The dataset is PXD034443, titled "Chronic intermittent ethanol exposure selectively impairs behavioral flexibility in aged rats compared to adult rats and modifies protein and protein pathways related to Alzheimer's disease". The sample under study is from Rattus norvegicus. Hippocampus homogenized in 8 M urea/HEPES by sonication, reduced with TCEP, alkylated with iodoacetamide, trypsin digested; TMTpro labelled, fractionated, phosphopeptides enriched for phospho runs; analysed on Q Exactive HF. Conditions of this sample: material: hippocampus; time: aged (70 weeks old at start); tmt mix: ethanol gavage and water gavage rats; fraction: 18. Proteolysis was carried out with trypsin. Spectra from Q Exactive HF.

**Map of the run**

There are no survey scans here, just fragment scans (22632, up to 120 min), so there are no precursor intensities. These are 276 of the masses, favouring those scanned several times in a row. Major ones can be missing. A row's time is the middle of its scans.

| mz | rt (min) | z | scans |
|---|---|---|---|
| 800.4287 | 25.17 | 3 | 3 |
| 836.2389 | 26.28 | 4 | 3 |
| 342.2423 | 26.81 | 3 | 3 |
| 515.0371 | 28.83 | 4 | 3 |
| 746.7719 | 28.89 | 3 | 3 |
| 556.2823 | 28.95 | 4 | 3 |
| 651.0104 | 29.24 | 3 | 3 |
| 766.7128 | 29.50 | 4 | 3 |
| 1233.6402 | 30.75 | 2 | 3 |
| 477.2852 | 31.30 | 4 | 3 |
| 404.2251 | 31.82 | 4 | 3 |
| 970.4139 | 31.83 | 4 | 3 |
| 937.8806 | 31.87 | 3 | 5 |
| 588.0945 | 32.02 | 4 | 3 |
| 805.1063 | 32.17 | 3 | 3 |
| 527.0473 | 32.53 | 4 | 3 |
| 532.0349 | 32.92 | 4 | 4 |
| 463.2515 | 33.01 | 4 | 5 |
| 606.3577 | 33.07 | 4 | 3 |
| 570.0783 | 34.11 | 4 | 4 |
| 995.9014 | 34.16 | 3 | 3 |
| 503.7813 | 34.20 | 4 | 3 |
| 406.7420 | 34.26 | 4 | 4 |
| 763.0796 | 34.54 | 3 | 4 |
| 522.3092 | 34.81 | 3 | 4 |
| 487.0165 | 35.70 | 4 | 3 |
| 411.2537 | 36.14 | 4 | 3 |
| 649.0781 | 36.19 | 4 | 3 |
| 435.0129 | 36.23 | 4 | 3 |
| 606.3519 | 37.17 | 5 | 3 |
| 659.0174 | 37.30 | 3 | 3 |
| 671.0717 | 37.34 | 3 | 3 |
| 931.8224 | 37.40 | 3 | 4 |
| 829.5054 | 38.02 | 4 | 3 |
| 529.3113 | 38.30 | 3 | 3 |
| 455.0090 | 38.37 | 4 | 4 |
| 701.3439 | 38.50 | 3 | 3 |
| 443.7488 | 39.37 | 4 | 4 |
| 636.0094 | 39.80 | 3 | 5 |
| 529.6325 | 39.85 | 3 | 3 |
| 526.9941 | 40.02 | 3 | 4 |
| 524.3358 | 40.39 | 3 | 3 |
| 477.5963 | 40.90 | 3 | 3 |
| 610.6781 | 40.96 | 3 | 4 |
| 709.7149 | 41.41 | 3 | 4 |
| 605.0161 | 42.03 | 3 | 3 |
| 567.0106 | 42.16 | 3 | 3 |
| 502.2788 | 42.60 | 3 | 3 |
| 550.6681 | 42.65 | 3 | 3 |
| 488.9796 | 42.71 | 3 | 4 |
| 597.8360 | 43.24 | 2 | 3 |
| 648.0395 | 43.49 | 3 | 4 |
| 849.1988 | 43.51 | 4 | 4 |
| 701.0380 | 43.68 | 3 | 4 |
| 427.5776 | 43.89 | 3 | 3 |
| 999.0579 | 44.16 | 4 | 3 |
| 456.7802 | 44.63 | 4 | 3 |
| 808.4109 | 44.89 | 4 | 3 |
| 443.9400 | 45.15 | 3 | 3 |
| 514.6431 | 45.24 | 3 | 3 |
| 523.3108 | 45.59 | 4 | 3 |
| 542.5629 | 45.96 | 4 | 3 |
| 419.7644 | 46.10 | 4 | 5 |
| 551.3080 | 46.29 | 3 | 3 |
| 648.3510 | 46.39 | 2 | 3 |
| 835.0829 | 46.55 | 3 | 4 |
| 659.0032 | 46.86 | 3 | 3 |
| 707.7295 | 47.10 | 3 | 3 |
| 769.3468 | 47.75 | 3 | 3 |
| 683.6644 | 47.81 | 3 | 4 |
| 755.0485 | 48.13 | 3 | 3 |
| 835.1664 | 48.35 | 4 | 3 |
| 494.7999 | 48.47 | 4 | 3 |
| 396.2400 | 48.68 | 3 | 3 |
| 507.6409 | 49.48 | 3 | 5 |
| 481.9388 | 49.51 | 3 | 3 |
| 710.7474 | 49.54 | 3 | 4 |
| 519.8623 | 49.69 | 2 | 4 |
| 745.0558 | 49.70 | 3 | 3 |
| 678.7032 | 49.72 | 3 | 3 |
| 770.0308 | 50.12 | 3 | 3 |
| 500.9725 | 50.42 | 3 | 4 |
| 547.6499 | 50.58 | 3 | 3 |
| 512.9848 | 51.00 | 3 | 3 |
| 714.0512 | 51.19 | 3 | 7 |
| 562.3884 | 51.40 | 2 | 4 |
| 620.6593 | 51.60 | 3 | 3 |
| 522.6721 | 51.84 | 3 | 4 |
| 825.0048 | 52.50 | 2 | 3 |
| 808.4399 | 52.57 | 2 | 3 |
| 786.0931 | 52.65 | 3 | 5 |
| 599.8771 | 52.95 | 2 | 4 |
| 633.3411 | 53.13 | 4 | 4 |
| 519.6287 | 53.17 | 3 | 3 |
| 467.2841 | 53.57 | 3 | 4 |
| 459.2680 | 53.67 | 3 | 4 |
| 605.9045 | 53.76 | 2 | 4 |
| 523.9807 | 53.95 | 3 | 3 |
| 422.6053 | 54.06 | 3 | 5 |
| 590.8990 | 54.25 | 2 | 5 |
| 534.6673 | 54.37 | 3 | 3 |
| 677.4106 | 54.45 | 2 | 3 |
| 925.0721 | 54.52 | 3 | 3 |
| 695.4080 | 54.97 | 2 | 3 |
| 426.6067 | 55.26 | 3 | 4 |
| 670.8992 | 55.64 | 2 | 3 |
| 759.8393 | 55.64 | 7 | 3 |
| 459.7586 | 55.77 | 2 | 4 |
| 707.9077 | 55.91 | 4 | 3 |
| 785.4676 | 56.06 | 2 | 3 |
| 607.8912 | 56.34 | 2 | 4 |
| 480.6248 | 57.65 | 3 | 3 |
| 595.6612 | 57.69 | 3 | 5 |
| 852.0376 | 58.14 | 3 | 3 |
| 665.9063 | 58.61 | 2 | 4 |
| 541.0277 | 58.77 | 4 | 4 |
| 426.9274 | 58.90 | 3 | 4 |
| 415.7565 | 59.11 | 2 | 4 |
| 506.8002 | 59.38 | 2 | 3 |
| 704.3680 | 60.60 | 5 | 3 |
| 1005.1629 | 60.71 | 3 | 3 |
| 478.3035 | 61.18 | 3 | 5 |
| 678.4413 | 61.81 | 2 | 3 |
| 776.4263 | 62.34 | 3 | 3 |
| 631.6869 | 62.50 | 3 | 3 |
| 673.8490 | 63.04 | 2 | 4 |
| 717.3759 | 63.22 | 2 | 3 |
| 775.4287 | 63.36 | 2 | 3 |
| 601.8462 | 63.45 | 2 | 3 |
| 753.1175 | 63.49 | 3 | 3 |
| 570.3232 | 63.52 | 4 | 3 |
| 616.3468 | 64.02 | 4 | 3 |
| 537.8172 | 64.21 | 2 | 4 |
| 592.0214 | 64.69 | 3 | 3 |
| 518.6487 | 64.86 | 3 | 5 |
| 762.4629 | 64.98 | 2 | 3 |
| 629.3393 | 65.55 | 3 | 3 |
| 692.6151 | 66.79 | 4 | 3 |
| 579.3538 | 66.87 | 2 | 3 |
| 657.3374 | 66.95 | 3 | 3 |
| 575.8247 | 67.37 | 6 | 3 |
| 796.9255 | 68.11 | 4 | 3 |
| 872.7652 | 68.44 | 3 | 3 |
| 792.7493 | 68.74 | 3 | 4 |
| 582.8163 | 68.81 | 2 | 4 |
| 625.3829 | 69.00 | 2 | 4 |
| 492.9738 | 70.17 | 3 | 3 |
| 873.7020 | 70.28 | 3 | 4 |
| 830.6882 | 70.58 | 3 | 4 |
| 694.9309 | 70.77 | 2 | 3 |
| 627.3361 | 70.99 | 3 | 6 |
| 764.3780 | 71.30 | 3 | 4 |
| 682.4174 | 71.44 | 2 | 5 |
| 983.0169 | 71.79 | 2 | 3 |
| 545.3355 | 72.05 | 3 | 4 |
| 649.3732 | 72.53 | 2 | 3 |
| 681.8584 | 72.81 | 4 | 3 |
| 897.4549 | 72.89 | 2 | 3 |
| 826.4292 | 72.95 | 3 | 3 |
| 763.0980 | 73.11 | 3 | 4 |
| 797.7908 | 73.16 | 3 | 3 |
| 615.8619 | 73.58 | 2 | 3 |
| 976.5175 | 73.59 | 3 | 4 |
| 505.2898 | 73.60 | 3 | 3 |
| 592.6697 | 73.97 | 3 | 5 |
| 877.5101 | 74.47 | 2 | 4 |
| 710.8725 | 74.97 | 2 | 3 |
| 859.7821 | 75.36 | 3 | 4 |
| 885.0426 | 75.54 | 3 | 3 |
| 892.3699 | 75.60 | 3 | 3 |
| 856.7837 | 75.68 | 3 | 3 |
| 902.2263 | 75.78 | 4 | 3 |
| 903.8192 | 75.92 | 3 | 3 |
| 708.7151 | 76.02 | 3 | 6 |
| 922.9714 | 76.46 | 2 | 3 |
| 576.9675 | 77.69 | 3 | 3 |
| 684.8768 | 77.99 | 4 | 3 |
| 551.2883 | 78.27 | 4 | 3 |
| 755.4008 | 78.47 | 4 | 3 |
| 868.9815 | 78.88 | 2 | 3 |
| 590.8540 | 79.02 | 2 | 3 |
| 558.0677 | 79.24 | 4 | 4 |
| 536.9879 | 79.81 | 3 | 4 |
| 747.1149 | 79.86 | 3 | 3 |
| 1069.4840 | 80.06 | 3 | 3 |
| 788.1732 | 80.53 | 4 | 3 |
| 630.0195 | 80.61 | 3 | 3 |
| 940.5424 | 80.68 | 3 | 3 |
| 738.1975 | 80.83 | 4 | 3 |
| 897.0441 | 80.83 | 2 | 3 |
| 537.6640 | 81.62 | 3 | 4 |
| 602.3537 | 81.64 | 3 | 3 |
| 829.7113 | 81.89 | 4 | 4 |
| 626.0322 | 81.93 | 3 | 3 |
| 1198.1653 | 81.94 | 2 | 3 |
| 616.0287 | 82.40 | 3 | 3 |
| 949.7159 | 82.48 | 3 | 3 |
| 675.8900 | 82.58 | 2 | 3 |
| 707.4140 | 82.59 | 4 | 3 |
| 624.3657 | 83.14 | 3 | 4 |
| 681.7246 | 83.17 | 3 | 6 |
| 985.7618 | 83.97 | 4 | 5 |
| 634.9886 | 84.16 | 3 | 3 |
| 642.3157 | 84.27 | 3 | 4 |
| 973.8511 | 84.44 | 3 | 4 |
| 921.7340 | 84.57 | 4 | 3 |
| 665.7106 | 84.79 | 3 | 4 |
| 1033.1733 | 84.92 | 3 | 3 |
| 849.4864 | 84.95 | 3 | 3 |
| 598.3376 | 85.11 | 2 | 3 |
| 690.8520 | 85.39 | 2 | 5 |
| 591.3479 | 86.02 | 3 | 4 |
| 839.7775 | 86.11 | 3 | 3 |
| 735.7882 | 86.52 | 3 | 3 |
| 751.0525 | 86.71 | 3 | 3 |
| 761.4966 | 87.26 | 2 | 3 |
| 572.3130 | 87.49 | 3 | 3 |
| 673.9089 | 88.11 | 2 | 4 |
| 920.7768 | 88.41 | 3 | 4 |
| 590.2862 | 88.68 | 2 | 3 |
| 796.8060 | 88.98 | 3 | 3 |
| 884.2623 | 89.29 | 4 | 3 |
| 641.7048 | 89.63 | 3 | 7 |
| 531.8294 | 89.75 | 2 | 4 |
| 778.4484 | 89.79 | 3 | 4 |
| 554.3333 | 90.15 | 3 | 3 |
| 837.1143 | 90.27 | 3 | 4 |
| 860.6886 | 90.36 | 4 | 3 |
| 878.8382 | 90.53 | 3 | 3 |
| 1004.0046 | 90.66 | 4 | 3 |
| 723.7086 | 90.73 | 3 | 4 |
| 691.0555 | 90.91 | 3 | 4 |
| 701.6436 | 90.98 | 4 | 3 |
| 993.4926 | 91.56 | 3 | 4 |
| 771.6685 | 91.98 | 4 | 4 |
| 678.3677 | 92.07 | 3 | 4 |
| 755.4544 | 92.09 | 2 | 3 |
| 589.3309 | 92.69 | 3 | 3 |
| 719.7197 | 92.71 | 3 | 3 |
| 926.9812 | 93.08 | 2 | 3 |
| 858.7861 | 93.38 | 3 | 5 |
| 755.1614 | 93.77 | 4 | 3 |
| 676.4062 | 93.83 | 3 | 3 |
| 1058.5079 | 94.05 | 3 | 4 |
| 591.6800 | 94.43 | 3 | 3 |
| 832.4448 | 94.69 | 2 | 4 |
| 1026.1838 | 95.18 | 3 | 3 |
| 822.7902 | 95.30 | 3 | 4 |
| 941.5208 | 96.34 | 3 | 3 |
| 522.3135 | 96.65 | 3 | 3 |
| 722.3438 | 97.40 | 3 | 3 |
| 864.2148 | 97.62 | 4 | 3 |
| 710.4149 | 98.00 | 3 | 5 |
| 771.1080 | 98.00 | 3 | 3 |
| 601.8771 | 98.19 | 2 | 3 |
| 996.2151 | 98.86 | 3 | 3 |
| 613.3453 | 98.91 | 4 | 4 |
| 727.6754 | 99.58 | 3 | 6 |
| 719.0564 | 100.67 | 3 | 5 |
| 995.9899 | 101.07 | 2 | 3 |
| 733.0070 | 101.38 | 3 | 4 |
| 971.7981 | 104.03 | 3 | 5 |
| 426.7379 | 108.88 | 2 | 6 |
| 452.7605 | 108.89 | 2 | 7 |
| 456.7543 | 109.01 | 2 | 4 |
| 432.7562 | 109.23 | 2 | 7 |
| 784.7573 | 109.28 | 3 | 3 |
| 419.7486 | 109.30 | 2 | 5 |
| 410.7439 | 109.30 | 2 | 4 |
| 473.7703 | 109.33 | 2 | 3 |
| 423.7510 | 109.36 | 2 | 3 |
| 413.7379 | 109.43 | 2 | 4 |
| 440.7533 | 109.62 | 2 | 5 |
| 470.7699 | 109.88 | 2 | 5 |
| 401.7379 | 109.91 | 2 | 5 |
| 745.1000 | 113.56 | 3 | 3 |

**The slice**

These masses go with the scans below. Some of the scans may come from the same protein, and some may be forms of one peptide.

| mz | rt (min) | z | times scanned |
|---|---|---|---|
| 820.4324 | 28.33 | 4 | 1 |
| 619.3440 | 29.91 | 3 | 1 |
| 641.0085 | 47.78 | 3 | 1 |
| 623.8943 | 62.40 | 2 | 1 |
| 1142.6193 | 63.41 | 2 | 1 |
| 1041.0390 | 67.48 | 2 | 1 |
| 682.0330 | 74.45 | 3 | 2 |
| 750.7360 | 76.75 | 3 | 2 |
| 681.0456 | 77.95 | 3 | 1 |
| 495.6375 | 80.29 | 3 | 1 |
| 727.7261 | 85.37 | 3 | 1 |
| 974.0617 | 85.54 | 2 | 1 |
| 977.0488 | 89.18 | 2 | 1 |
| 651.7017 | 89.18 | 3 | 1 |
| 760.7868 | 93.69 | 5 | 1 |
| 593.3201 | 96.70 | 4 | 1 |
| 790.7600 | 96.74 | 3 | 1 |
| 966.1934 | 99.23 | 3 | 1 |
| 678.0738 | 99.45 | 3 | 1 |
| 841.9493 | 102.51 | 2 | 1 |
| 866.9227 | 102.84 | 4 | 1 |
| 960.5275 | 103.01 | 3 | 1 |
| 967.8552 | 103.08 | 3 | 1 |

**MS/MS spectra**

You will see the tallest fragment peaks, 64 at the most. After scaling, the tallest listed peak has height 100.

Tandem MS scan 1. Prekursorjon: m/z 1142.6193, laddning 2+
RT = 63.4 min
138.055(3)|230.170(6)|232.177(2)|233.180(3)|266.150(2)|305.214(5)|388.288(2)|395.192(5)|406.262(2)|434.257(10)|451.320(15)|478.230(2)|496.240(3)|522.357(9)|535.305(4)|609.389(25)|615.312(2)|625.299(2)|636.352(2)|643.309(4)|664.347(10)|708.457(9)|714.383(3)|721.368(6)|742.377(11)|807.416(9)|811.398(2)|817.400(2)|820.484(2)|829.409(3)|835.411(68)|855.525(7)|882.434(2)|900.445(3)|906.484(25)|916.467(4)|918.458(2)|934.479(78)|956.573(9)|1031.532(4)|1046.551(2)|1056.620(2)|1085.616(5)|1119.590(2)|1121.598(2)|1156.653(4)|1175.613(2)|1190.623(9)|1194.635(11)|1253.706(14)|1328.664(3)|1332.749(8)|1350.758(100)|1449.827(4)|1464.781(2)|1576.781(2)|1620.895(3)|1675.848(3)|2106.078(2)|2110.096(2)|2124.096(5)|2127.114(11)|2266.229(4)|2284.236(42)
Likeliest peptide: [TMTpro]-ETEGNVPPAETFVSAK[TMTpro]
Confidence: 0.99
Protein: Microtubule-actin cross-linking factor 1 (Macf1, D3ZHV2)
Interpreted peaks: 1350.758 [y10]; 934.479 [b6]; 835.411 [b5]; 2284.236 [prec]; 906.484 [a6]; 609.389 [y3]; 451.320 [y1]; 1253.706 [y9]; 434.257 [b1]; 664.347 [b3]; 522.357 [y2]; 708.457 [y4]; 807.416 [a5]; 956.573 [y6]; 1332.749 [y10-H2O]; 855.525 [y5]; 721.368 [b4]; 395.192 [int(PPAE)]; 1085.616 [y7]; 305.214 [whole tag]; 535.305 [b2]; 643.309 [int(PPAETF)]; 1449.827 [y11]; 1031.532 [b7]; 1156.653 [y8]; 916.467 [b6-H2O]; 1620.895 [y13]; 1675.848 [b13]; 496.240 [int(PPAET)]; 1328.664 [b10]; 636.352 [a3]; 817.400 [b5-H2O]; 406.262 [a1]; 1576.781 [b12]; 266.150 [int(PPA)]

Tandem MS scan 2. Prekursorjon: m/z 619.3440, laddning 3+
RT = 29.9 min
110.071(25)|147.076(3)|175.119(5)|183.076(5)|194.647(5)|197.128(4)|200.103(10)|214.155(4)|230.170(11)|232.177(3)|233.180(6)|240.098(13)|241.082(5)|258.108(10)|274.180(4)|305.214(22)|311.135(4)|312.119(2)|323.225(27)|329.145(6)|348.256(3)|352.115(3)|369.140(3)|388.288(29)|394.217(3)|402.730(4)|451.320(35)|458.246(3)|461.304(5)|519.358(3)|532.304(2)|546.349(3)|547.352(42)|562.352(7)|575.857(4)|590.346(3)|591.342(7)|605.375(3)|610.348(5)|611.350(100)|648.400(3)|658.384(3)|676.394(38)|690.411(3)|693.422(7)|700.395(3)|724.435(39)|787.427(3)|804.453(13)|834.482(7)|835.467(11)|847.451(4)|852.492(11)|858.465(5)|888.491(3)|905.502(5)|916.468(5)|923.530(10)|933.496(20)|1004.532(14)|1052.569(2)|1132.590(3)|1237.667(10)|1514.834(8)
Likeliest peptide: NK[TMTpro]EQEAQIC[Carbamidomethyl]K[TMTpro]
Confidence: 0.99
Protein: Gap junction protein (Gjc3, F1LPT0)
Interpreted peaks: 611.350 [y2]; 547.352 [b2]; 724.435 [y3]; 676.394 [b3]; 451.320 [y1]; 305.214 [whole tag]; 933.496 [b5]; 1004.532 [b6]; 804.453 [b4]; 240.098 [int(EQ-H2O)]; 852.492 [y4]; 835.467 [y4-NH3]; 258.108 [int(EQ)]; 923.530 [y5]; 200.103 [int(AQ)]; 834.482 [y4-H2O]; 562.352 [int(K[TMTpro]E)]; 329.145 [int(QEA)]; 916.468 [b5-NH3]; 905.502 [a5]; 402.730 [b4^2]; 274.180 [b2^2]; 311.135 [int(QEA-H2O)]; 787.427 [b4-NH3]; 519.358 [a2]; 394.217 [b4-NH3^2]; 1132.590 [b7]; 690.411 [int(K[TMTpro]EQ)]; 458.246 [b5-H2O^2]; 658.384 [b3-H2O]; 648.400 [a3]; 1052.569 [y6]

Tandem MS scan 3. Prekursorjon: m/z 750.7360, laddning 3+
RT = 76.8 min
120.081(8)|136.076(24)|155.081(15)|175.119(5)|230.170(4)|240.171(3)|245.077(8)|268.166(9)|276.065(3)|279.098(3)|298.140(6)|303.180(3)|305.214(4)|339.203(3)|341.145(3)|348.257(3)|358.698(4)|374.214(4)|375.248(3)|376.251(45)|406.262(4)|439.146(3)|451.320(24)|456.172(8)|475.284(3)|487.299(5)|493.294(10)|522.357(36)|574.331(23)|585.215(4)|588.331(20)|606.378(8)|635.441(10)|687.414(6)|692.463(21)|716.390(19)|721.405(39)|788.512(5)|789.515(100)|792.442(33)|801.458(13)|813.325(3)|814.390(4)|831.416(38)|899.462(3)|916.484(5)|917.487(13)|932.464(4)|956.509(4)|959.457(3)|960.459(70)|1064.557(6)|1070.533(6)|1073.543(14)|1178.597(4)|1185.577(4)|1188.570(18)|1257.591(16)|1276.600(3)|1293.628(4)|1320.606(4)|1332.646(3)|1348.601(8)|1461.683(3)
Likeliest peptide: [TMTpro]-APDQDEIDC[Carbamidomethyl]LPGLAK[TMTpro]
Confidence: 0.99
Protein: Carboxypeptidase (Ctsa, A6JXC2)
Interpreted peaks: 789.515 [y5]; 960.459 [b6]; 376.251 [b1]; 831.416 [b5]; 522.357 [y2]; 451.320 [y1]; 692.463 [y4]; 588.331 [b3]; 716.390 [b4]; 1188.570 [b8]; 155.081 [int(PG)]; 1073.543 [b7]; 635.441 [y3]; 268.166 [int(LPG)]; 1348.601 [b9]; 245.077 [int(DE)]; 456.172 [int(PDQD)]; 305.214 [whole tag]; 932.464 [a6]; 814.390 [b5-NH3]; 1320.606 [a9]; 585.215 [int(PDQDE)]; 1461.683 [b10]; 276.065 [int(DC[Carbamidomethyl])]; 339.203 [int(PGLA)]; 348.257 [a1]; 341.145 [int(PDQ)]

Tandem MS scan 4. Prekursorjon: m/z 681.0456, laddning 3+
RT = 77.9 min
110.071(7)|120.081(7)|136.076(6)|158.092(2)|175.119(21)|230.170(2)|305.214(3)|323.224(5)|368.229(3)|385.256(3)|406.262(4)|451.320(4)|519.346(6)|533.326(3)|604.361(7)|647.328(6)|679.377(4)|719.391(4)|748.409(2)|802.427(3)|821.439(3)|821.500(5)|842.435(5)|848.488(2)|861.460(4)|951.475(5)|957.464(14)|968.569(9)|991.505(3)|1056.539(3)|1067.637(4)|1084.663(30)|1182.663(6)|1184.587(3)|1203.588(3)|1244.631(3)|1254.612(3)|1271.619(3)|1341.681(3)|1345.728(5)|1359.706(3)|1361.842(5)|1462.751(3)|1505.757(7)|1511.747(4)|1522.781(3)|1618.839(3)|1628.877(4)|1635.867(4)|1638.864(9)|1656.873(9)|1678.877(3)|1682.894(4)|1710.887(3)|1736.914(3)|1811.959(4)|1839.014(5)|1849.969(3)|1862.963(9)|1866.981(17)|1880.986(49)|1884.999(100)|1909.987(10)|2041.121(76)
Likeliest peptide: [TMTpro]-TIC[Carbamidomethyl]YDVFRPLSPLR
Confidence: 0.99
Protein: Gap junction protein (Gjc3, F1LPT0)
Interpreted peaks: 2041.121 [prec]; 1084.663 [y9]; 175.119 [y1]; 957.464 [b5]; 1656.873 [b11]; 1638.864 [b11-H2O]; 968.569 [y8-NH3]; 120.081 [Imm-F]; 1505.757 [y12-NH3]; 1182.663 [y10-NH3]; 136.076 [Imm-Y]; 519.346 [b2]; 821.500 [y7-NH3]; 1345.728 [y11-NH3]; 842.435 [b4]; 1635.867 [y13]; 679.377 [b3]; 406.262 [b1]; 1628.877 [a11]; 1067.637 [y9-NH3]; 368.229 [y3-NH3]; 1359.706 [b8]; 1522.781 [y12]; 1849.969 [b13-NH3]; 1736.914 [b12-NH3]; 1618.839 [y13-NH3]; 305.214 [whole tag]; 1056.539 [b6]; 385.256 [y3]; 158.092 [y1-NH3]

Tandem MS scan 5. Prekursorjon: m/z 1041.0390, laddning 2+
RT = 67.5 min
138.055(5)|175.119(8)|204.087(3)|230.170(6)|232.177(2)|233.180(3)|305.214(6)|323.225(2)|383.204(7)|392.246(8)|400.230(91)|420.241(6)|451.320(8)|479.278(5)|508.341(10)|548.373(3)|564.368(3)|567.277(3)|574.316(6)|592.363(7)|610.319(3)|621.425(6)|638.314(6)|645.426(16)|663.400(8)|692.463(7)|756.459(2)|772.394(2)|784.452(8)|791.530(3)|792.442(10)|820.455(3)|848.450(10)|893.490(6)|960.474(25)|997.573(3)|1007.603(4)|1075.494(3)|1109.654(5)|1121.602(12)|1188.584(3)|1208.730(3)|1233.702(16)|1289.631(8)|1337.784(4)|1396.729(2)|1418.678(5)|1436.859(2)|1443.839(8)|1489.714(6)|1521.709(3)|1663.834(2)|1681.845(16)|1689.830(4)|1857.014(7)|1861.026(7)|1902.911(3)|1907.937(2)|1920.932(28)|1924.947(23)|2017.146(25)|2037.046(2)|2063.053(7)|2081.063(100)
Likeliest peptide: [TMTpro]-SSLAETLDSTGSLDPQR
Confidence: 0.99
Protein: Solute carrier family 23 member 2 (Slc23a2, Q9WTW8)
Interpreted peaks: 2081.063 [prec]; 400.230 [y3]; 960.474 [y9]; 1681.845 [b14]; 1121.602 [b8]; 792.442 [b5]; 1289.631 [y12]; 175.119 [y1]; 392.246 [b1]; 663.400 [b4]; 592.363 [b3]; 383.204 [y3-NH3]; 893.490 [b6]; 1489.714 [y14]; 305.214 [whole tag]; 479.278 [b2]; 1418.678 [y13]; 1689.830 [y16]; 1075.494 [y10]; 1188.584 [y11]; 564.368 [a3]; 1663.834 [b14-H2O]; 772.394 [y7]
Probably co-isolated: [TMTpro]-DM[Oxidation]APLPESEVALGK[TMTpro] [z=2] - 451.320 [y1]; 508.341 [y2]; 567.277 [b2]; 621.425 [y3]; 638.314 [b3]; 692.463 [y4]; 791.530 [y5]; 848.450 [b5]; 1007.603 [y7]; 1233.702 [y9]; 1443.839 [y11]

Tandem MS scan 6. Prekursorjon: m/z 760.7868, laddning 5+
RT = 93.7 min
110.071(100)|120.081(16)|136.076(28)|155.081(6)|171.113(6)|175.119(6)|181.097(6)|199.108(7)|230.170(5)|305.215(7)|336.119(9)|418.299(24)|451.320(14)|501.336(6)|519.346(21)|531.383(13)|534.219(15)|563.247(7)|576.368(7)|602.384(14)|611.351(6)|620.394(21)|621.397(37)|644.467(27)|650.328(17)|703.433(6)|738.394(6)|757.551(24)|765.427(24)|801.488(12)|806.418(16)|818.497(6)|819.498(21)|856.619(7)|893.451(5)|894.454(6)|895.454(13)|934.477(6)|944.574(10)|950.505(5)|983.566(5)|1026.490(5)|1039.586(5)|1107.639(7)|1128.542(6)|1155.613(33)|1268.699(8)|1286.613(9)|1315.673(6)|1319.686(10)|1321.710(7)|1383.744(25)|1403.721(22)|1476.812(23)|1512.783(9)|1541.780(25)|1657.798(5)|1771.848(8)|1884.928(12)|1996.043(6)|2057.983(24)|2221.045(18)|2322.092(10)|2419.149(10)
Likeliest peptide: [TMTpro]-LLILVSSGPGVFGNDENEFM[Oxidation]C[Carbamidomethyl]HLGQPGC[Carbamidomethyl]K[TMTpro]
Confidence: 0.90
Protein: Gap junction protein (Gjc3, F1LPT0)
Interpreted peaks: 110.071 [Imm-H]; 644.467 [b3]; 418.299 [b1]; 757.551 [b4]; 765.427 [y4]; 120.081 [Imm-F]; 451.320 [y1]; 531.383 [b2]; 856.619 [b5]; 305.215 [whole tag]; 611.351 [y2]; 950.505 [y6]

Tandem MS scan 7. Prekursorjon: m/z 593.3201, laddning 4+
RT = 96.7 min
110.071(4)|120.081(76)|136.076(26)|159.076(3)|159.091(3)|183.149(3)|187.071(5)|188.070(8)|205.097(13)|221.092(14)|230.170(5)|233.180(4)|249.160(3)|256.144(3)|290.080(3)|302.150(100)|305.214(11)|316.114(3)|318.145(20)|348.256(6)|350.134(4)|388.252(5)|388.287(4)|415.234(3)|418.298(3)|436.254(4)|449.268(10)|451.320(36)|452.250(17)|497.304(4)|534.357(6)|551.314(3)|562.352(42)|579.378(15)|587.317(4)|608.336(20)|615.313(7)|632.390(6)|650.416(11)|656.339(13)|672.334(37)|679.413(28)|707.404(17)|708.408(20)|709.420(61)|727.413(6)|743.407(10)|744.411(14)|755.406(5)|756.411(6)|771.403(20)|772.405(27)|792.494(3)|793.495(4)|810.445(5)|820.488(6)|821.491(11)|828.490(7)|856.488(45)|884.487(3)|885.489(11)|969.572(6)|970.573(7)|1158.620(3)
Likeliest peptide: [TMTpro]-GSLFFLLYGEEC[Carbamidomethyl]AQK[TMTpro]
Confidence: 0.99
Protein: Armadillo repeat-containing protein 10 (Armc10, B1WBW4)
Interpreted peaks: 120.081 [Imm-F]; 709.420 [b4]; 856.488 [b5]; 562.352 [b3]; 451.320 [y1]; 136.076 [Imm-Y]; 579.378 [y2]; 650.416 [y3]; 305.214 [whole tag]; 449.268 [b2]; 970.573 [b6+i]; 828.490 [a5]; 969.572 [b6]; 534.357 [a3]; 810.445 [y4]; 350.134 [int(YGE)]; 316.114 [int(GEE)]

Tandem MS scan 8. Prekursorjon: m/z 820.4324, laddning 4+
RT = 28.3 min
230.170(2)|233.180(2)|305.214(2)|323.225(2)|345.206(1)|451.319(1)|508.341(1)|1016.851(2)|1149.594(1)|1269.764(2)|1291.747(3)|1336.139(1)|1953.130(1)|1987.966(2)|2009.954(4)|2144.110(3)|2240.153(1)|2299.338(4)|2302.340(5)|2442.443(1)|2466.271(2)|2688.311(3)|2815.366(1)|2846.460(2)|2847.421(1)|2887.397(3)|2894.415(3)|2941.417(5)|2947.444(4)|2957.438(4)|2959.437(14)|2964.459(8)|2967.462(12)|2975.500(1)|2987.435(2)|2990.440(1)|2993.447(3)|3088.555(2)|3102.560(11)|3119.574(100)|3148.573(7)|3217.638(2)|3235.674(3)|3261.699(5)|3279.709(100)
Likeliest peptide: [TMTpro]-EGSGSSSTGEQK[TMTpro]EDQK[TMTpro]EEK[TMTpro] + a sodium ion in place of a proton (+21.982 Da) (site open)
Confidence: 0.40
Protein: Stress-70 protein, mitochondrial (Hspa9, P48721), if the peptide is right
Interpreted peaks: 2009.954 [b14]; 1269.764 [y5]; 305.214 [whole tag]; 451.319 [y1]

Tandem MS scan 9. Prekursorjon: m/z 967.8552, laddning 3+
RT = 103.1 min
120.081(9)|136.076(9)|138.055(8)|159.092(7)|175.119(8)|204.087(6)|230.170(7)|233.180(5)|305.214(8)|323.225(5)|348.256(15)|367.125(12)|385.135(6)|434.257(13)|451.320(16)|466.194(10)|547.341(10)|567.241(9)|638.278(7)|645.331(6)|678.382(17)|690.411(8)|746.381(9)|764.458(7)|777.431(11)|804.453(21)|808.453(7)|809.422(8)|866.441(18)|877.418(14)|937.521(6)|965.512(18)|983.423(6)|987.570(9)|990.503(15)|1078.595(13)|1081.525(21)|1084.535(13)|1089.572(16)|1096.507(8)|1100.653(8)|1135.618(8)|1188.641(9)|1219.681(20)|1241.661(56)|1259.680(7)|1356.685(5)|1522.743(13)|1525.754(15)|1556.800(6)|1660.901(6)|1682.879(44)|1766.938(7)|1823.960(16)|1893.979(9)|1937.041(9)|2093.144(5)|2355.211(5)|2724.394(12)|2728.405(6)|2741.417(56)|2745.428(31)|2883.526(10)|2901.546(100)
Likeliest peptide: [TMTpro]-ELMMGVLGPLSIDPNMLNAQK[TMTpro] with a sodium ion in place of a proton (+21.982 Da); the site is not settled
Confidence: 0.90
Protein: Microtubule-actin cross-linking factor 1 (Macf1, D3ZHV2)
Interpreted peaks: 2901.546 [prec]; 1682.879 [b13]; 1219.681 [y8]; 866.441 [b5]; 965.512 [b6]; 678.382 [b3]; 451.320 [y1]; 1823.960 [y14]; 1078.595 [b7]; 434.257 [b1]; 547.341 [b2]; 1937.041 [y15]; 1893.979 [b15]; 1135.618 [b8]; 305.214 [whole tag]; 809.422 [b4]; 1766.938 [y13]; 764.458 [y4]; 937.521 [a6]; 1556.800 [y11]; 2355.211 [y19]; 1356.685 [y9]; 2093.144 [y17]

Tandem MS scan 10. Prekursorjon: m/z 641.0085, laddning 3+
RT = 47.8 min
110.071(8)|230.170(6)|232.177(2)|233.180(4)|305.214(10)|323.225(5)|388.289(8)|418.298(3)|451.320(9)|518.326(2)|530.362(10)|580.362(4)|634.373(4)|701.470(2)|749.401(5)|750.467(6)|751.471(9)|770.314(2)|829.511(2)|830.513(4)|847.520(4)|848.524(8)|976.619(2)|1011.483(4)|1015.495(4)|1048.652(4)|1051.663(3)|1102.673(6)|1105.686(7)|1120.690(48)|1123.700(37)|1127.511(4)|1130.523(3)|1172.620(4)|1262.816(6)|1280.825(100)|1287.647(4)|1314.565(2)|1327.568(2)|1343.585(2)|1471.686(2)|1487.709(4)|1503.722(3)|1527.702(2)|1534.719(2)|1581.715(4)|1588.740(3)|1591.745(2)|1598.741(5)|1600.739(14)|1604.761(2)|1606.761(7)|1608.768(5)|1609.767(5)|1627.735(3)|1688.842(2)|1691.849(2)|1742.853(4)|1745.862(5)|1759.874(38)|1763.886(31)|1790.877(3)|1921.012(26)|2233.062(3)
Likeliest peptide: no confident match

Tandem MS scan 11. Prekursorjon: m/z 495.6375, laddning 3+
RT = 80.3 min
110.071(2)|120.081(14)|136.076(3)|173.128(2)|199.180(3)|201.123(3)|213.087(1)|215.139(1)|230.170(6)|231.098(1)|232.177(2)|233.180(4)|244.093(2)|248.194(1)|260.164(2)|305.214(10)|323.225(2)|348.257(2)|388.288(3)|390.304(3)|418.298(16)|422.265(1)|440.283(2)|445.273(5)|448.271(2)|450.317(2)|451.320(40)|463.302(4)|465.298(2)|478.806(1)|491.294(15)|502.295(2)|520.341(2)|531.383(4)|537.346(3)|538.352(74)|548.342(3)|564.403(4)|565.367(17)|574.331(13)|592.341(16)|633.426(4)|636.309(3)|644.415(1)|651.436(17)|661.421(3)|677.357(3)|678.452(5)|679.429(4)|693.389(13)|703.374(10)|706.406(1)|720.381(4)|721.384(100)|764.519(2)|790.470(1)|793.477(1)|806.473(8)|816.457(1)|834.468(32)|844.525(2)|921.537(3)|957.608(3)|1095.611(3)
Likeliest peptide: [TMTpro]-WTELLSK[TMTpro]
Confidence: 0.99
Protein: Microtubule-actin cross-linking factor 1 (Macf1, D3ZHV2)
Interpreted peaks: 721.384 [b3]; 538.352 [y2]; 451.320 [y1]; 834.468 [b4]; 651.436 [y3]; 592.341 [b2]; 491.294 [b1]; 574.331 [b2-H2O]; 693.389 [a3]; 305.214 [whole tag]; 703.374 [b3-H2O]; 806.473 [a4]; 463.302 [a1]; 633.426 [y3-H2O]; 201.123 [int(LS)]; 764.519 [y4]; 173.128 [int(LS-CO)]; 520.341 [y2-H2O]; 231.098 [int(TE)]; 213.087 [int(TE-H2O)]; 816.457 [b4-H2O]

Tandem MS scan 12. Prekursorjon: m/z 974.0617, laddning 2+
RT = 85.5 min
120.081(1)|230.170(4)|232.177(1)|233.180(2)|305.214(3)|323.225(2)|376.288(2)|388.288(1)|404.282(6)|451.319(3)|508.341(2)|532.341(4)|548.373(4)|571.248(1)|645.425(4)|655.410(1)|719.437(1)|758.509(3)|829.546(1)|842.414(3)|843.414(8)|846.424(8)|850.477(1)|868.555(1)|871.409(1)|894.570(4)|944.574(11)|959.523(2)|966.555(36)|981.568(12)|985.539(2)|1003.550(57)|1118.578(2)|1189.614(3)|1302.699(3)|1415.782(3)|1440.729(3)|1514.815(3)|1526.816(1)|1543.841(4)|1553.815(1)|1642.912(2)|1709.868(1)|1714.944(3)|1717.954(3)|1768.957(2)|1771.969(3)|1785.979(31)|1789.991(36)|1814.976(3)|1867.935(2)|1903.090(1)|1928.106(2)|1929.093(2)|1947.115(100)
Likeliest peptide: [TMTpro]-VQLLADPTGAFGK[TMTpro], carrying a sodium ion in place of a proton (+21.982 Da) at an undetermined site
Confidence: 0.90
Protein: Peroxiredoxin-5, mitochondrial (Prdx5, Q9R063)
Interpreted peaks: 1947.115 [prec]; 966.555 [b6]; 981.568 [y7]; 404.282 [b1]; 1543.841 [y12]; 532.341 [b2]; 645.425 [b3]; 305.214 [whole tag]; 1189.614 [y9]; 1302.699 [y10]; 758.509 [b4]; 451.319 [y1]; 1415.782 [y11]; 376.288 [a1]; 1118.578 [y8]; 508.341 [y2]; 1526.816 [y12-NH3]; 829.546 [b5]; 120.081 [Imm-F]; 655.410 [y3]

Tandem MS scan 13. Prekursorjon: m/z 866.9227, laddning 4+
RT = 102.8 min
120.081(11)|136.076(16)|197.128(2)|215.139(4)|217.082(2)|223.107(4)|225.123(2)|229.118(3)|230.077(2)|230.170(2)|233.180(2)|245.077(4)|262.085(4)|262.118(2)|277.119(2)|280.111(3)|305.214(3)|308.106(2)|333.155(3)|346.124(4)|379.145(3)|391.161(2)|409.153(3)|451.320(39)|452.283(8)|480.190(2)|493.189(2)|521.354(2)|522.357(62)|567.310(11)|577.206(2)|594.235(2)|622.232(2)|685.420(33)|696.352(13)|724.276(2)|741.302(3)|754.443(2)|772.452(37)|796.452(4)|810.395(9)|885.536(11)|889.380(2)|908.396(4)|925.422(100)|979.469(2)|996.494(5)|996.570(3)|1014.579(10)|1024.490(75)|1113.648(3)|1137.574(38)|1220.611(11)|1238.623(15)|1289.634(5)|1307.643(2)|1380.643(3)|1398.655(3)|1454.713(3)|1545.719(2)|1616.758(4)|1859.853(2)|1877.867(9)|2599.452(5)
Likeliest peptide: [TMTpro]-FDENDVITC[Carbamidomethyl]FANFETDEVELSYAK[TMTpro]
Confidence: 0.99
Protein: Heterogeneous nuclear ribonucleoprotein U (Hnrnpu, Q6IMY8)
Interpreted peaks: 925.422 [b5]; 1024.490 [b6]; 522.357 [y2]; 451.320 [y1]; 1137.574 [b7]; 772.452 [y4]; 685.420 [y3]; 136.076 [Imm-Y]; 1238.623 [b8]; 696.352 [b3]; 1220.611 [b8-H2O]; 120.081 [Imm-F]; 885.536 [y5]; 567.310 [b2]; 1014.579 [y6]; 1877.867 [b13]; 810.395 [b4]; 452.283 [b1]; 996.494 [a6]; 262.085 [int(TC[Carbamidomethyl])]; 346.124 [int(ETD)]; 1616.758 [b11]; 215.139 [int(IT)]; 245.077 [int(DE)]; 908.396 [b5-NH3]; 1398.655 [b9]; 379.145 [int(C[Carbamidomethyl]FA)]; 1380.643 [b9-H2O]; 305.214 [whole tag]; 1113.648 [y7]; 409.153 [int(TC[Carbamidomethyl]F)]; 996.570 [y6-H2O]; 280.111 [int(C[Carbamidomethyl]F-CO)]; 333.155 [int(FAN)]; 229.118 [int(EV)]; 754.443 [y4-H2O]; 230.077 [int(ND)]; 480.190 [int(TC[Carbamidomethyl]FA)]; 493.189 [int(C[Carbamidomethyl]FAN)]; 262.118 [int(NF)]; 197.128 [int(IT-H2O)]; 217.082 [int(TD)]; 1859.853 [b13-H2O]; 1545.719 [b10]; 308.106 [int(C[Carbamidomethyl]F)]; 391.161 [int(NFE)]; 277.119 [int(FE)]

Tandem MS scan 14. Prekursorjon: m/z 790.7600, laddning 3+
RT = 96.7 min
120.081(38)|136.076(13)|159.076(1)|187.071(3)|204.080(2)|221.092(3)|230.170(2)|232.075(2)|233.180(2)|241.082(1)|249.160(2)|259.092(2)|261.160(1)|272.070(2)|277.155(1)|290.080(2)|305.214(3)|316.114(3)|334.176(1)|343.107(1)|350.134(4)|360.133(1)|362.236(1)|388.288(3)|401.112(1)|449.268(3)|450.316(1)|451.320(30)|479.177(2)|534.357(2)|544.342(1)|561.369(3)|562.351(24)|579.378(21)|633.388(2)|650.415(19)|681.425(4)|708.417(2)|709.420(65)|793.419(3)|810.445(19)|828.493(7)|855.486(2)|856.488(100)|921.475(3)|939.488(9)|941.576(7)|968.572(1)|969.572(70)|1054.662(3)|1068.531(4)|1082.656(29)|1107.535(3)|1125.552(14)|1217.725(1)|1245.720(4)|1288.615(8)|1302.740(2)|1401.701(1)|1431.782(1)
The same neutral mass as scan 7, at another charge and at about the same time. The peaks in common include scan 7's b3, b4, b5, b6, y1, y2, y3 and y4.
Likeliest peptide: [TMTpro]-GSLFFLLYGEEC[Carbamidomethyl]AQK[TMTpro]
Confidence: 0.99
Protein: Armadillo repeat-containing protein 10 (Armc10, B1WBW4)
Interpreted peaks: 856.488 [b5]; 969.572 [b6]; 709.420 [b4]; 120.081 [Imm-F]; 451.320 [y1]; 1082.656 [b7]; 562.351 [b3]; 579.378 [y2]; 650.415 [y3]; 810.445 [y4]; 1125.552 [y7]; 136.076 [Imm-Y]; 939.488 [y5]; 1288.615 [y8]; 828.493 [a5]; 941.576 [a6]; 1245.720 [b8]; 681.425 [a4]; 1068.531 [y6]; 350.134 [int(YGE)]; 449.268 [b2]; 305.214 [whole tag]; 187.071 [int(GE)]; 316.114 [int(GEE)]; 221.092 [int(YG)]; 1054.662 [a7]; 1107.535 [y7-H2O]; 561.369 [y2-H2O]; 921.475 [y5-H2O]; 793.419 [y4-NH3]; 479.177 [int(YGEE)]; 1302.740 [b9]; 534.357 [a3]; 633.388 [y3-NH3]; 249.160 [int(LY-CO)]; 204.080 [int(C[Carbamidomethyl]A-CO)]; 290.080 [int(EC[Carbamidomethyl])]; 259.092 [int(EE)]; 272.070 [int(EC[Carbamidomethyl]-H2O)]; 232.075 [int(C[Carbamidomethyl]A)]; 277.155 [int(LY)]; 334.176 [int(LYG)]; 360.133 [int(C[Carbamidomethyl]AQ)]; 544.342 [b3-H2O]; 159.076 [int(GE-CO)]; 1401.701 [y9]; 1431.782 [b10]; 1217.725 [a8]; 261.160 [int(LF)]; 241.082 [int(EE-H2O)]; 362.236 [b1]

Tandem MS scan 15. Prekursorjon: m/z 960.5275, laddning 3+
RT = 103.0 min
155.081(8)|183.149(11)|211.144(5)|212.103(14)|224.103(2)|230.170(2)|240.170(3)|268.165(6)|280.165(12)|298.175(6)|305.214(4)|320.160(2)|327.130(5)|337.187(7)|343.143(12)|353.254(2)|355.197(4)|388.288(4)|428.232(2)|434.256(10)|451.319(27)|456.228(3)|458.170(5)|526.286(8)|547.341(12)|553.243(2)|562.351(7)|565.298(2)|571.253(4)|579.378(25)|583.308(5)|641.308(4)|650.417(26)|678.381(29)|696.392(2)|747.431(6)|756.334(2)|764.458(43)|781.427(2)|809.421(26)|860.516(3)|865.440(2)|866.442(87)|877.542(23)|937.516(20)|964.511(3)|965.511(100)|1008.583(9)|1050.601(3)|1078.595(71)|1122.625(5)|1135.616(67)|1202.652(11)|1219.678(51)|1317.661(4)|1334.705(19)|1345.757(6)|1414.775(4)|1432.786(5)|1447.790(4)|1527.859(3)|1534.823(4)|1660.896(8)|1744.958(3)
Compared with scan 9, this peptide measures about 21.98 Da lighter. Shared peaks include scan 9's b4, b5, b6, b7, b8, y1, y4 and y8. Shifted by that mass: that scan's b13 to 1660.896, y9 to 1334.705, y11 to 1534.823, y13 to 1744.958.
Likeliest peptide: [TMTpro]-ELMMGVLGPLSIDPNMLNAQK[TMTpro]
Confidence: 0.99
Protein: Microtubule-actin cross-linking factor 1 (Macf1, D3ZHV2)
Interpreted peaks: 965.511 [b6]; 866.442 [b5]; 1078.595 [b7]; 1135.616 [b8]; 1219.678 [y8]; 764.458 [y4]; 678.381 [b3]; 451.319 [y1]; 809.421 [b4]; 650.417 [y3]; 579.378 [y2]; 877.542 [y5]; 937.516 [a6]; 1334.705 [y9]; 212.103 [int(PN)]; 547.341 [b2]; 280.165 [int(PLS-H2O)]; 343.143 [int(PNM)]; 1202.652 [y8-NH3]; 183.149 [int(PL-CO)]; 434.256 [b1]; 1008.583 [y6]; 526.286 [int(PLSID)]; 155.081 [int(GP)]; 1660.896 [b13]; 562.351 [y2-NH3]; 1345.757 [b10]; 268.165 [int(LGP)]; 298.175 [int(PLS)]; 747.431 [y4-NH3]; 327.130 [int(DPN)]; 458.170 [int(DPNM)]; 1122.625 [y7]; 1432.786 [b11]; 211.144 [int(PL)]; 1414.775 [b11-H2O]; 305.214 [whole tag]; 1447.790 [y10]; 355.197 [int(GPLS)]; 641.308 [int(PNMLNA)]; 1534.823 [y11]; 456.228 [int(PNML)]; 1527.859 [b12-H2O]; 1050.601 [a7]; 860.516 [y5-NH3]; 1744.958 [y13]; 781.427 [a4]

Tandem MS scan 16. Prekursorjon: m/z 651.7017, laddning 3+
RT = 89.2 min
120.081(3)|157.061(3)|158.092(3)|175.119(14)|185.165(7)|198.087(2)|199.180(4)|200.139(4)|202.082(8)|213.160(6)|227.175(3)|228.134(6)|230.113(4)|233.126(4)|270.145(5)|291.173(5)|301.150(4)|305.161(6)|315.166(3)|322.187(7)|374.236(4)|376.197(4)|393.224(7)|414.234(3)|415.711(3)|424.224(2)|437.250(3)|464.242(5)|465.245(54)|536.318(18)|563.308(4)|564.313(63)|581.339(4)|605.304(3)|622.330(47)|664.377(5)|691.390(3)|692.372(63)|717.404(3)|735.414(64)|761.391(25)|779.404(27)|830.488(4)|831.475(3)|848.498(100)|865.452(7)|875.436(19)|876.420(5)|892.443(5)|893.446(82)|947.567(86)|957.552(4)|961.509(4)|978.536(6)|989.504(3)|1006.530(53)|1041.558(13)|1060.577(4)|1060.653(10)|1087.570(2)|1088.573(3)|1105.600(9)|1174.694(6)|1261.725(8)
Likeliest peptide: [TMTpro]-C[Carbamidomethyl]VQSNIVLLTQAFR
Confidence: 0.99
Protein: Glutaminase kidney isoform, mitochondrial (Gls, P13264)
Interpreted peaks: 848.498 [y7]; 947.567 [y8]; 893.446 [b5]; 735.414 [y6]; 692.372 [b3]; 564.313 [b2]; 465.245 [b1]; 1006.530 [b6]; 622.330 [y5]; 779.404 [b4]; 761.391 [b4-H2O]; 875.436 [b5-H2O]; 536.318 [a2]; 175.119 [y1]; 1060.653 [y9]; 1105.600 [b7]; 202.082 [int(SN)]; 1261.725 [y11]; 393.224 [y3]; 865.452 [a5]; 185.165 [int(IV-CO)]; 322.187 [y2]; 978.536 [a6]; 213.160 [int(IV)]; 228.134 [int(VQ)]; 305.161 [y2-NH3]; 1174.694 [y10]; 664.377 [a3]; 876.420 [b5-NH3]; 200.139 [int(VQ-CO)]; 230.113 [int(TQ)]; 199.180 [int(LL-CO)]; 830.488 [y7-H2O]; 301.150 [int(TQA)]; 376.197 [y3-NH3]; 158.092 [y1-NH3]; 414.234 [int(SNIV)]; 120.081 [Imm-F]; 989.504 [b6-NH3]; 227.175 [int(LL)]; 717.404 [y6-H2O]; 315.166 [int(VQS)]; 605.304 [y5-NH3]; 437.250 [a1]; 831.475 [y7-NH3]; 1088.573 [b7-NH3]

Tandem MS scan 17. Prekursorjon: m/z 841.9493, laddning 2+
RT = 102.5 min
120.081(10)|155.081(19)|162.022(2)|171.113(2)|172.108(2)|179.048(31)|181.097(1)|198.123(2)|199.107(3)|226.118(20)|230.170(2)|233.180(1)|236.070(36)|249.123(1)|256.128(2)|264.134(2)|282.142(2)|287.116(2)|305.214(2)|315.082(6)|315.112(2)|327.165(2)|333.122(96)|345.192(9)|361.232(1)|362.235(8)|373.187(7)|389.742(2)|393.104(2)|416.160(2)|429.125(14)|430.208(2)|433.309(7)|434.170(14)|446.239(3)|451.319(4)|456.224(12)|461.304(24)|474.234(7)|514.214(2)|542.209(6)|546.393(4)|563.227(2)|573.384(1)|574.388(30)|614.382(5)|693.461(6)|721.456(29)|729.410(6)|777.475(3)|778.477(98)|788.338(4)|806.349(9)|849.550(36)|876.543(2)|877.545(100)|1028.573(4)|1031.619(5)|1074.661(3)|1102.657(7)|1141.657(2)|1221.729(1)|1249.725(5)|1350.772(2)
Likeliest peptide: [TMTpro]-GVLFGVPGAFTPGC[Carbamidomethyl]
Confidence: 0.99
Protein: Peroxiredoxin-5, mitochondrial (Prdx5, Q9R063)
Interpreted peaks: 877.545 [b6]; 778.477 [b5]; 333.122 [y3]; 849.550 [a6]; 236.070 [y2]; 179.048 [y1]; 574.388 [b3]; 721.456 [b4]; 461.304 [b2]; 226.118 [int(PGA)]; 155.081 [int(PG)]; 434.170 [y4]; 120.081 [Imm-F]; 806.349 [y8]; 362.235 [b1]; 433.309 [a2]; 1102.657 [b9]; 373.187 [int(PGAF)]; 474.234 [int(PGAFT)]; 693.461 [a4]; 1031.619 [b8]; 1249.725 [b10]; 546.393 [a3]; 788.338 [y8-H2O]; 1074.661 [a9]; 199.107 [int(TP)]; 171.113 [int(TP-CO)]; 1350.772 [b11]; 305.214 [whole tag]; 256.128 [int(TPG)]; 315.112 [y3-H2O]; 563.227 [y5-H2O]; 416.160 [y4-H2O]; 181.097 [int(TP-H2O)]; 1221.729 [a10]; 249.123 [int(FT)]

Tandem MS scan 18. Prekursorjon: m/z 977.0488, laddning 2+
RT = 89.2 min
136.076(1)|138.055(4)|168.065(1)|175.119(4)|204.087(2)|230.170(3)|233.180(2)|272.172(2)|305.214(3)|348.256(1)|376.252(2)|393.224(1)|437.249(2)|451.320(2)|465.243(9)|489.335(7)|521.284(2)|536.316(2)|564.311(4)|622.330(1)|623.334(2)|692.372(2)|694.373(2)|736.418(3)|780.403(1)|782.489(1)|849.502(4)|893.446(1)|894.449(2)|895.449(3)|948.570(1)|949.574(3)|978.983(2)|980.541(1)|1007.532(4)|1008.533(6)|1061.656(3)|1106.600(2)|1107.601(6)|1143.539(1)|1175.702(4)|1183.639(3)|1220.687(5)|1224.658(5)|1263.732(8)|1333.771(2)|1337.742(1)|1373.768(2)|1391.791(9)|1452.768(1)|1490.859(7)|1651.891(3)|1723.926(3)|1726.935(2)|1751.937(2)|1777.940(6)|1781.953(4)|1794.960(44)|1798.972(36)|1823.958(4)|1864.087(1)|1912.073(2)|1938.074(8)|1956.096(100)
The same neutral mass as scan 16, at another charge and at about the same time. The peaks in common include that scan's b1, b2, b3, b5, y1, y3 and y5.
Likeliest peptide: [TMTpro]-C[Carbamidomethyl]VQSNIVLLTQAFR
Confidence: 0.90
Protein: Glutaminase kidney isoform, mitochondrial (Gls, P13264)
Interpreted peaks: 465.243 [b1]; 564.311 [b2]; 175.119 [y1]; 305.214 [whole tag]; 736.418 [y13-NH3^2]; 437.249 [a1]; 536.316 [a2]; 692.372 [b3]; 521.284 [y4]; 893.446 [b5]; 393.224 [y3]; 622.330 [y5]

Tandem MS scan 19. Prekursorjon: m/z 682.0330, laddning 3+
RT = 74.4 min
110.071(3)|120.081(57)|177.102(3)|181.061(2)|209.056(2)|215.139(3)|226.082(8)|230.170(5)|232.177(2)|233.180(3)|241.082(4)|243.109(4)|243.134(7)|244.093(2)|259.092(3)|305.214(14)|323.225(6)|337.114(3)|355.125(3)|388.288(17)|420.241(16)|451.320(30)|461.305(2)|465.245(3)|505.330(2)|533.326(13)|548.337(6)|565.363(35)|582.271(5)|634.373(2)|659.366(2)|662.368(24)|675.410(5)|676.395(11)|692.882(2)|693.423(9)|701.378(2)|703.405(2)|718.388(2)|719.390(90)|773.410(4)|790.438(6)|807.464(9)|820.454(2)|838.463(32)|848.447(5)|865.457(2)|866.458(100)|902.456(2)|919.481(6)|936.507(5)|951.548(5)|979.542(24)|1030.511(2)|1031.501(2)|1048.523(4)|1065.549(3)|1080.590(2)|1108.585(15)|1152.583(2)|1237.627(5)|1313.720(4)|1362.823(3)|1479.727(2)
Likeliest peptide: [TMTpro]-DIEGFLEENQNK[TMTpro]
Confidence: 0.99
Protein: Microtubule-actin cross-linking factor 1 (Macf1, D3ZHV2)
Interpreted peaks: 866.458 [b5]; 719.390 [b4]; 120.081 [Imm-F]; 565.363 [y2]; 838.463 [a5]; 451.320 [y1]; 662.368 [b3]; 979.542 [b6]; 420.241 [b1]; 1108.585 [b7]; 305.214 [whole tag]; 533.326 [b2]; 676.395 [y3-NH3]; 807.464 [y4]; 693.423 [y3]; 226.082 [int(EN-H2O)]; 243.134 [int(IE)]; 790.438 [y4-NH3]; 548.337 [y2-NH3]; 919.481 [y5-NH3]; 1237.627 [b8]; 936.507 [y5]; 848.447 [b5-H2O]; 951.548 [a6]; 675.410 [y3-H2O]; 241.082 [int(EE-H2O)]; 1048.523 [y6-NH3]; 243.109 [int(NQ)]; 215.139 [int(IE-CO)]; 259.092 [int(EE)]; 1065.549 [y6]; 634.373 [a3]; 505.330 [a2]; 1080.590 [a7]; 1479.727 [b10]; 701.378 [b4-H2O]; 244.093 [int(EN)]

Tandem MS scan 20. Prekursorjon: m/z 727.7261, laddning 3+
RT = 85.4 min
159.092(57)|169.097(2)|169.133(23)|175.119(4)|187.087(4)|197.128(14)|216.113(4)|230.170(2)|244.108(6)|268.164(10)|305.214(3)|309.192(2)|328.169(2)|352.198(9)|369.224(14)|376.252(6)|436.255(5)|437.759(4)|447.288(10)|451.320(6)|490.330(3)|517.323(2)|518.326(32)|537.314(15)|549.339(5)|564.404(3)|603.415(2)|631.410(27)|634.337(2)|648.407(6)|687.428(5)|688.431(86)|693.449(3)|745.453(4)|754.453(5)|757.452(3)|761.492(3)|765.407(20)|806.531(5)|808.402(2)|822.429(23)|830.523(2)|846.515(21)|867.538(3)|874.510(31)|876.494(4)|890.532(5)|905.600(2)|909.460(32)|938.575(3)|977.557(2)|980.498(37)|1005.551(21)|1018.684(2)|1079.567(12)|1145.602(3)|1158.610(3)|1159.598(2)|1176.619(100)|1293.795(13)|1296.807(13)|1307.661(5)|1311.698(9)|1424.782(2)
Likeliest peptide: [TMTpro]-AAAIGWMPVASGPMPAPPR
Confidence: 0.99
Protein: A-type voltage-gated potassium channel KCND2 (Kcnd2, Q63881)
Interpreted peaks: 1176.619 [y12]; 688.431 [b5]; 159.092 [Imm-W]; 980.498 [y10]; 909.460 [y9]; 518.326 [b3]; 874.510 [b6]; 631.410 [b4]; 822.429 [y8]; 169.133 [int(PV-CO)]; 1005.551 [b7]; 846.515 [a6]; 765.407 [y7]; 537.314 [y5]; 197.128 [int(PV)]; 369.224 [y3]; 1079.567 [y11]; 447.288 [b2]; 268.164 [int(PVA)]; 352.198 [y3-NH3]; 376.252 [b1]; 244.108 [int(GW)]; 1307.661 [y13]; 216.113 [int(GW-CO)]; 175.119 [y1]; 305.214 [whole tag]; 1158.610 [y12-H2O]; 490.330 [a3]; 603.415 [a4]; 977.557 [a7]; 1159.598 [y12-NH3]; 169.097 [int(PA)]; 328.169 [int(MPV)]

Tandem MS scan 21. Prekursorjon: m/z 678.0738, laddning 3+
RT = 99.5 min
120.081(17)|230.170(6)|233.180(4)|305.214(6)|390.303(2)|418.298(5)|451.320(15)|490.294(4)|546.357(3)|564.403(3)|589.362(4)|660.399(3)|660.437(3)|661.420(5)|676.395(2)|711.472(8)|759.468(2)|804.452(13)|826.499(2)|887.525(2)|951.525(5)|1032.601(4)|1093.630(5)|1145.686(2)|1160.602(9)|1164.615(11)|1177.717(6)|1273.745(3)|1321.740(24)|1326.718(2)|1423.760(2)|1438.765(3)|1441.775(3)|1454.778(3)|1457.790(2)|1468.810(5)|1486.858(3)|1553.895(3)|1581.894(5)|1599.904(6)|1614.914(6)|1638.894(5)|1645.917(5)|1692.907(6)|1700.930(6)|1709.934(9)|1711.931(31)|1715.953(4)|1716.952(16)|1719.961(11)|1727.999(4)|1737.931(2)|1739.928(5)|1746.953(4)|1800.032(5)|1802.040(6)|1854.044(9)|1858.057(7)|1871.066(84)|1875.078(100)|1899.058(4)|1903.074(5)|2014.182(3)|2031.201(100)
Likeliest peptide: unidentified

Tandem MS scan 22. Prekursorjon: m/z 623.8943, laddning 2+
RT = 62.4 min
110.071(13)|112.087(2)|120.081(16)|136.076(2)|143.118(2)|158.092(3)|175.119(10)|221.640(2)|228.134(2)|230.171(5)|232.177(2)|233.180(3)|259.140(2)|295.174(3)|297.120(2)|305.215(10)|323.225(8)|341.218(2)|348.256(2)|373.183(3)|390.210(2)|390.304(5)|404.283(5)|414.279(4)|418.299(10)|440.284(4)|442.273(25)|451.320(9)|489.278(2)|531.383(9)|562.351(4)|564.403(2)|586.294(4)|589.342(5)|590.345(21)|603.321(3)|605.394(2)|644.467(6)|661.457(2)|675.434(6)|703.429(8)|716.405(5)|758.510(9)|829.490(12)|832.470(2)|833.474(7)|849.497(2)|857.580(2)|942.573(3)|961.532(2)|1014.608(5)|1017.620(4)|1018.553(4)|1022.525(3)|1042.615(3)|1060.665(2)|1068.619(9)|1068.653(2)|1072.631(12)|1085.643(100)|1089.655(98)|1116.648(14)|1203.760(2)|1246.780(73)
Likeliest peptide: [TMTpro]-IIINVGGTR
Confidence: 0.90
Protein: Voltage-gated potassium channel KCNC4 (Kcnc4, Q63734)
Interpreted peaks: 1246.780 [prec]; 829.490 [y8]; 305.215 [whole tag]; 418.299 [b1]; 175.119 [y1]; 758.510 [b4]; 531.383 [b2]; 644.467 [b3]; 716.405 [y7]; 390.304 [a1]; 586.294 [y6-NH3]; 158.092 [y1-NH3]; 603.321 [y6]; 373.183 [y4-NH3]; 857.580 [b5]; 489.278 [y5]; 390.210 [y4]; 259.140 [y2-NH3]; 112.087 [Imm-R-NH3]

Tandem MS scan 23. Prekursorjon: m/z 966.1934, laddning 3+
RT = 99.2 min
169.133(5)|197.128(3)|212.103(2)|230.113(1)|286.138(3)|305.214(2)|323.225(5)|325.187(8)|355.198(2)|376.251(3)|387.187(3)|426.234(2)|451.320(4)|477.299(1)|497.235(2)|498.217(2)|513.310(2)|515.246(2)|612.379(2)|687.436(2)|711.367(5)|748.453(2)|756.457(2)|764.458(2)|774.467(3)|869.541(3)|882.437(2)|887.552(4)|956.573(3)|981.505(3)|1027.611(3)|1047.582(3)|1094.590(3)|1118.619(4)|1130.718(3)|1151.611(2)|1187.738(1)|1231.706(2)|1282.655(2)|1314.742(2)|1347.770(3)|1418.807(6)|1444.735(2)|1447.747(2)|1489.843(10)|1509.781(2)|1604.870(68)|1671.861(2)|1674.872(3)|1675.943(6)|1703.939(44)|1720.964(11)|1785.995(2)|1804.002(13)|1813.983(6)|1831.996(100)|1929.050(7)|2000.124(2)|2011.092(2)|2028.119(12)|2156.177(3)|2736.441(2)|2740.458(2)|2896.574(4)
Likeliest peptide: [TMTpro]-ELM[Oxidation]MGVLGPLSIDPNMLNAQK[TMTpro] at M+1
Confidence: 0.35
Alternative assignments: [TMTpro]-ELMM[Oxidation]GVLGPLSIDPNMLNAQK[TMTpro] at M+1 (0.35)
Protein: Microtubule-actin cross-linking factor 1 (Macf1, D3ZHV2), if the peptide is right
Interpreted peaks for the first candidate: 451.320 [y1]; 981.505 [b6]; 1094.590 [b7]; 882.437 [b5]; 1151.611 [b8]; 305.214 [whole tag]; 764.458 [y4]

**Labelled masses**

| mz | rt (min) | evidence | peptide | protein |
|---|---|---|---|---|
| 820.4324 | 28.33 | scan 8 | [TMTpro]-EGSGSSSTGEQK[TMTpro]EDQK[TMTpro]EEK[TMTpro] with a sodium ion in place of a proton (+21.982 Da) (unlocalised) (only a guess) | Hspa9, if the peptide is right |
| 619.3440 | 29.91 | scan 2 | NK[TMTpro]EQEAQIC[Carbamidomethyl]K[TMTpro] | Gjc3 |
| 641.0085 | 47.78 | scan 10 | unknown | - |
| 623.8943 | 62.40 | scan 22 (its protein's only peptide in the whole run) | [TMTpro]-IIINVGGTR | Kcnc4 (rests on one peptide) |
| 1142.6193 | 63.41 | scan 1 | [TMTpro]-ETEGNVPPAETFVSAK[TMTpro] | Macf1 |
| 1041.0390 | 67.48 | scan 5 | [TMTpro]-SSLAETLDSTGSLDPQR | Slc23a2 |
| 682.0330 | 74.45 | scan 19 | [TMTpro]-DIEGFLEENQNK[TMTpro] | Macf1 |
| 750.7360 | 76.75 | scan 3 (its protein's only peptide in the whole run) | [TMTpro]-APDQDEIDC[Carbamidomethyl]LPGLAK[TMTpro] | Ctsa (rests on one peptide) |
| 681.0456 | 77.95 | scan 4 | [TMTpro]-TIC[Carbamidomethyl]YDVFRPLSPLR | Gjc3 |
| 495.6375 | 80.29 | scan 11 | [TMTpro]-WTELLSK[TMTpro] | Macf1 |
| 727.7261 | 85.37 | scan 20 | [TMTpro]-AAAIGWMPVASGPMPAPPR | Kcnd2 |
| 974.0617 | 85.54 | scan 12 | [TMTpro]-VQLLADPTGAFGK[TMTpro] with a sodium ion in place of a proton (+21.982 Da) (unlocalised) | Prdx5 |
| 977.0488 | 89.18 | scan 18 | [TMTpro]-C[Carbamidomethyl]VQSNIVLLTQAFR | Gls |
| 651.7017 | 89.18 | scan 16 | [TMTpro]-C[Carbamidomethyl]VQSNIVLLTQAFR | Gls |
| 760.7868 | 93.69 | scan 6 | [TMTpro]-LLILVSSGPGVFGNDENEFM[Oxidation]C[Carbamidomethyl]HLGQPGC[Carbamidomethyl]K[TMTpro] | Gjc3 |
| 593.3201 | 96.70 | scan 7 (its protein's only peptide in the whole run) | [TMTpro]-GSLFFLLYGEEC[Carbamidomethyl]AQK[TMTpro] | Armc10 (rests on one peptide) |
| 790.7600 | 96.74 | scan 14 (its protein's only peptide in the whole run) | [TMTpro]-GSLFFLLYGEEC[Carbamidomethyl]AQK[TMTpro] | Armc10 (rests on one peptide) |
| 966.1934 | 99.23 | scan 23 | [TMTpro]-ELM[Oxidation]MGVLGPLSIDPNMLNAQK[TMTpro] at M+1 (only a guess) | Macf1, if the peptide is right |
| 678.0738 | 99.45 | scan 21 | unknown | - |
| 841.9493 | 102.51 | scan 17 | [TMTpro]-GVLFGVPGAFTPGC[Carbamidomethyl] | Prdx5 |
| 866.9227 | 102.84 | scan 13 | [TMTpro]-FDENDVITC[Carbamidomethyl]FANFETDEVELSYAK[TMTpro] | Hnrnpu |
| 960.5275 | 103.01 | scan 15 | [TMTpro]-ELMMGVLGPLSIDPNMLNAQK[TMTpro] | Macf1 |
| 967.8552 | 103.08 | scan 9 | [TMTpro]-ELMMGVLGPLSIDPNMLNAQK[TMTpro] and a sodium ion in place of a proton (+21.982 Da), position not fixed by the fragments | Macf1 |

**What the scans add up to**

- Scans 1, 9, 11, 15 and 19: 4 peptides of Microtubule-actin cross-linking factor 1 (Macf1, D3ZHV2). These scans cover residues 1612-1623, 2278-2293, 2530-2550 and 3367-3373 of its 5430 residues. Scan 23 may belong here too.
- Scans 2, 4 and 6: 3 peptides of Gap junction protein (Gjc3, F1LPT0). These scans cover residues 33-75 and 109-118 of its 257 residues.
- Scans 12 and 17: 2 peptides of Peroxiredoxin-5, mitochondrial (Prdx5, Q9R063). These scans cover residues 86-99 and 146-158 of its 213 residues.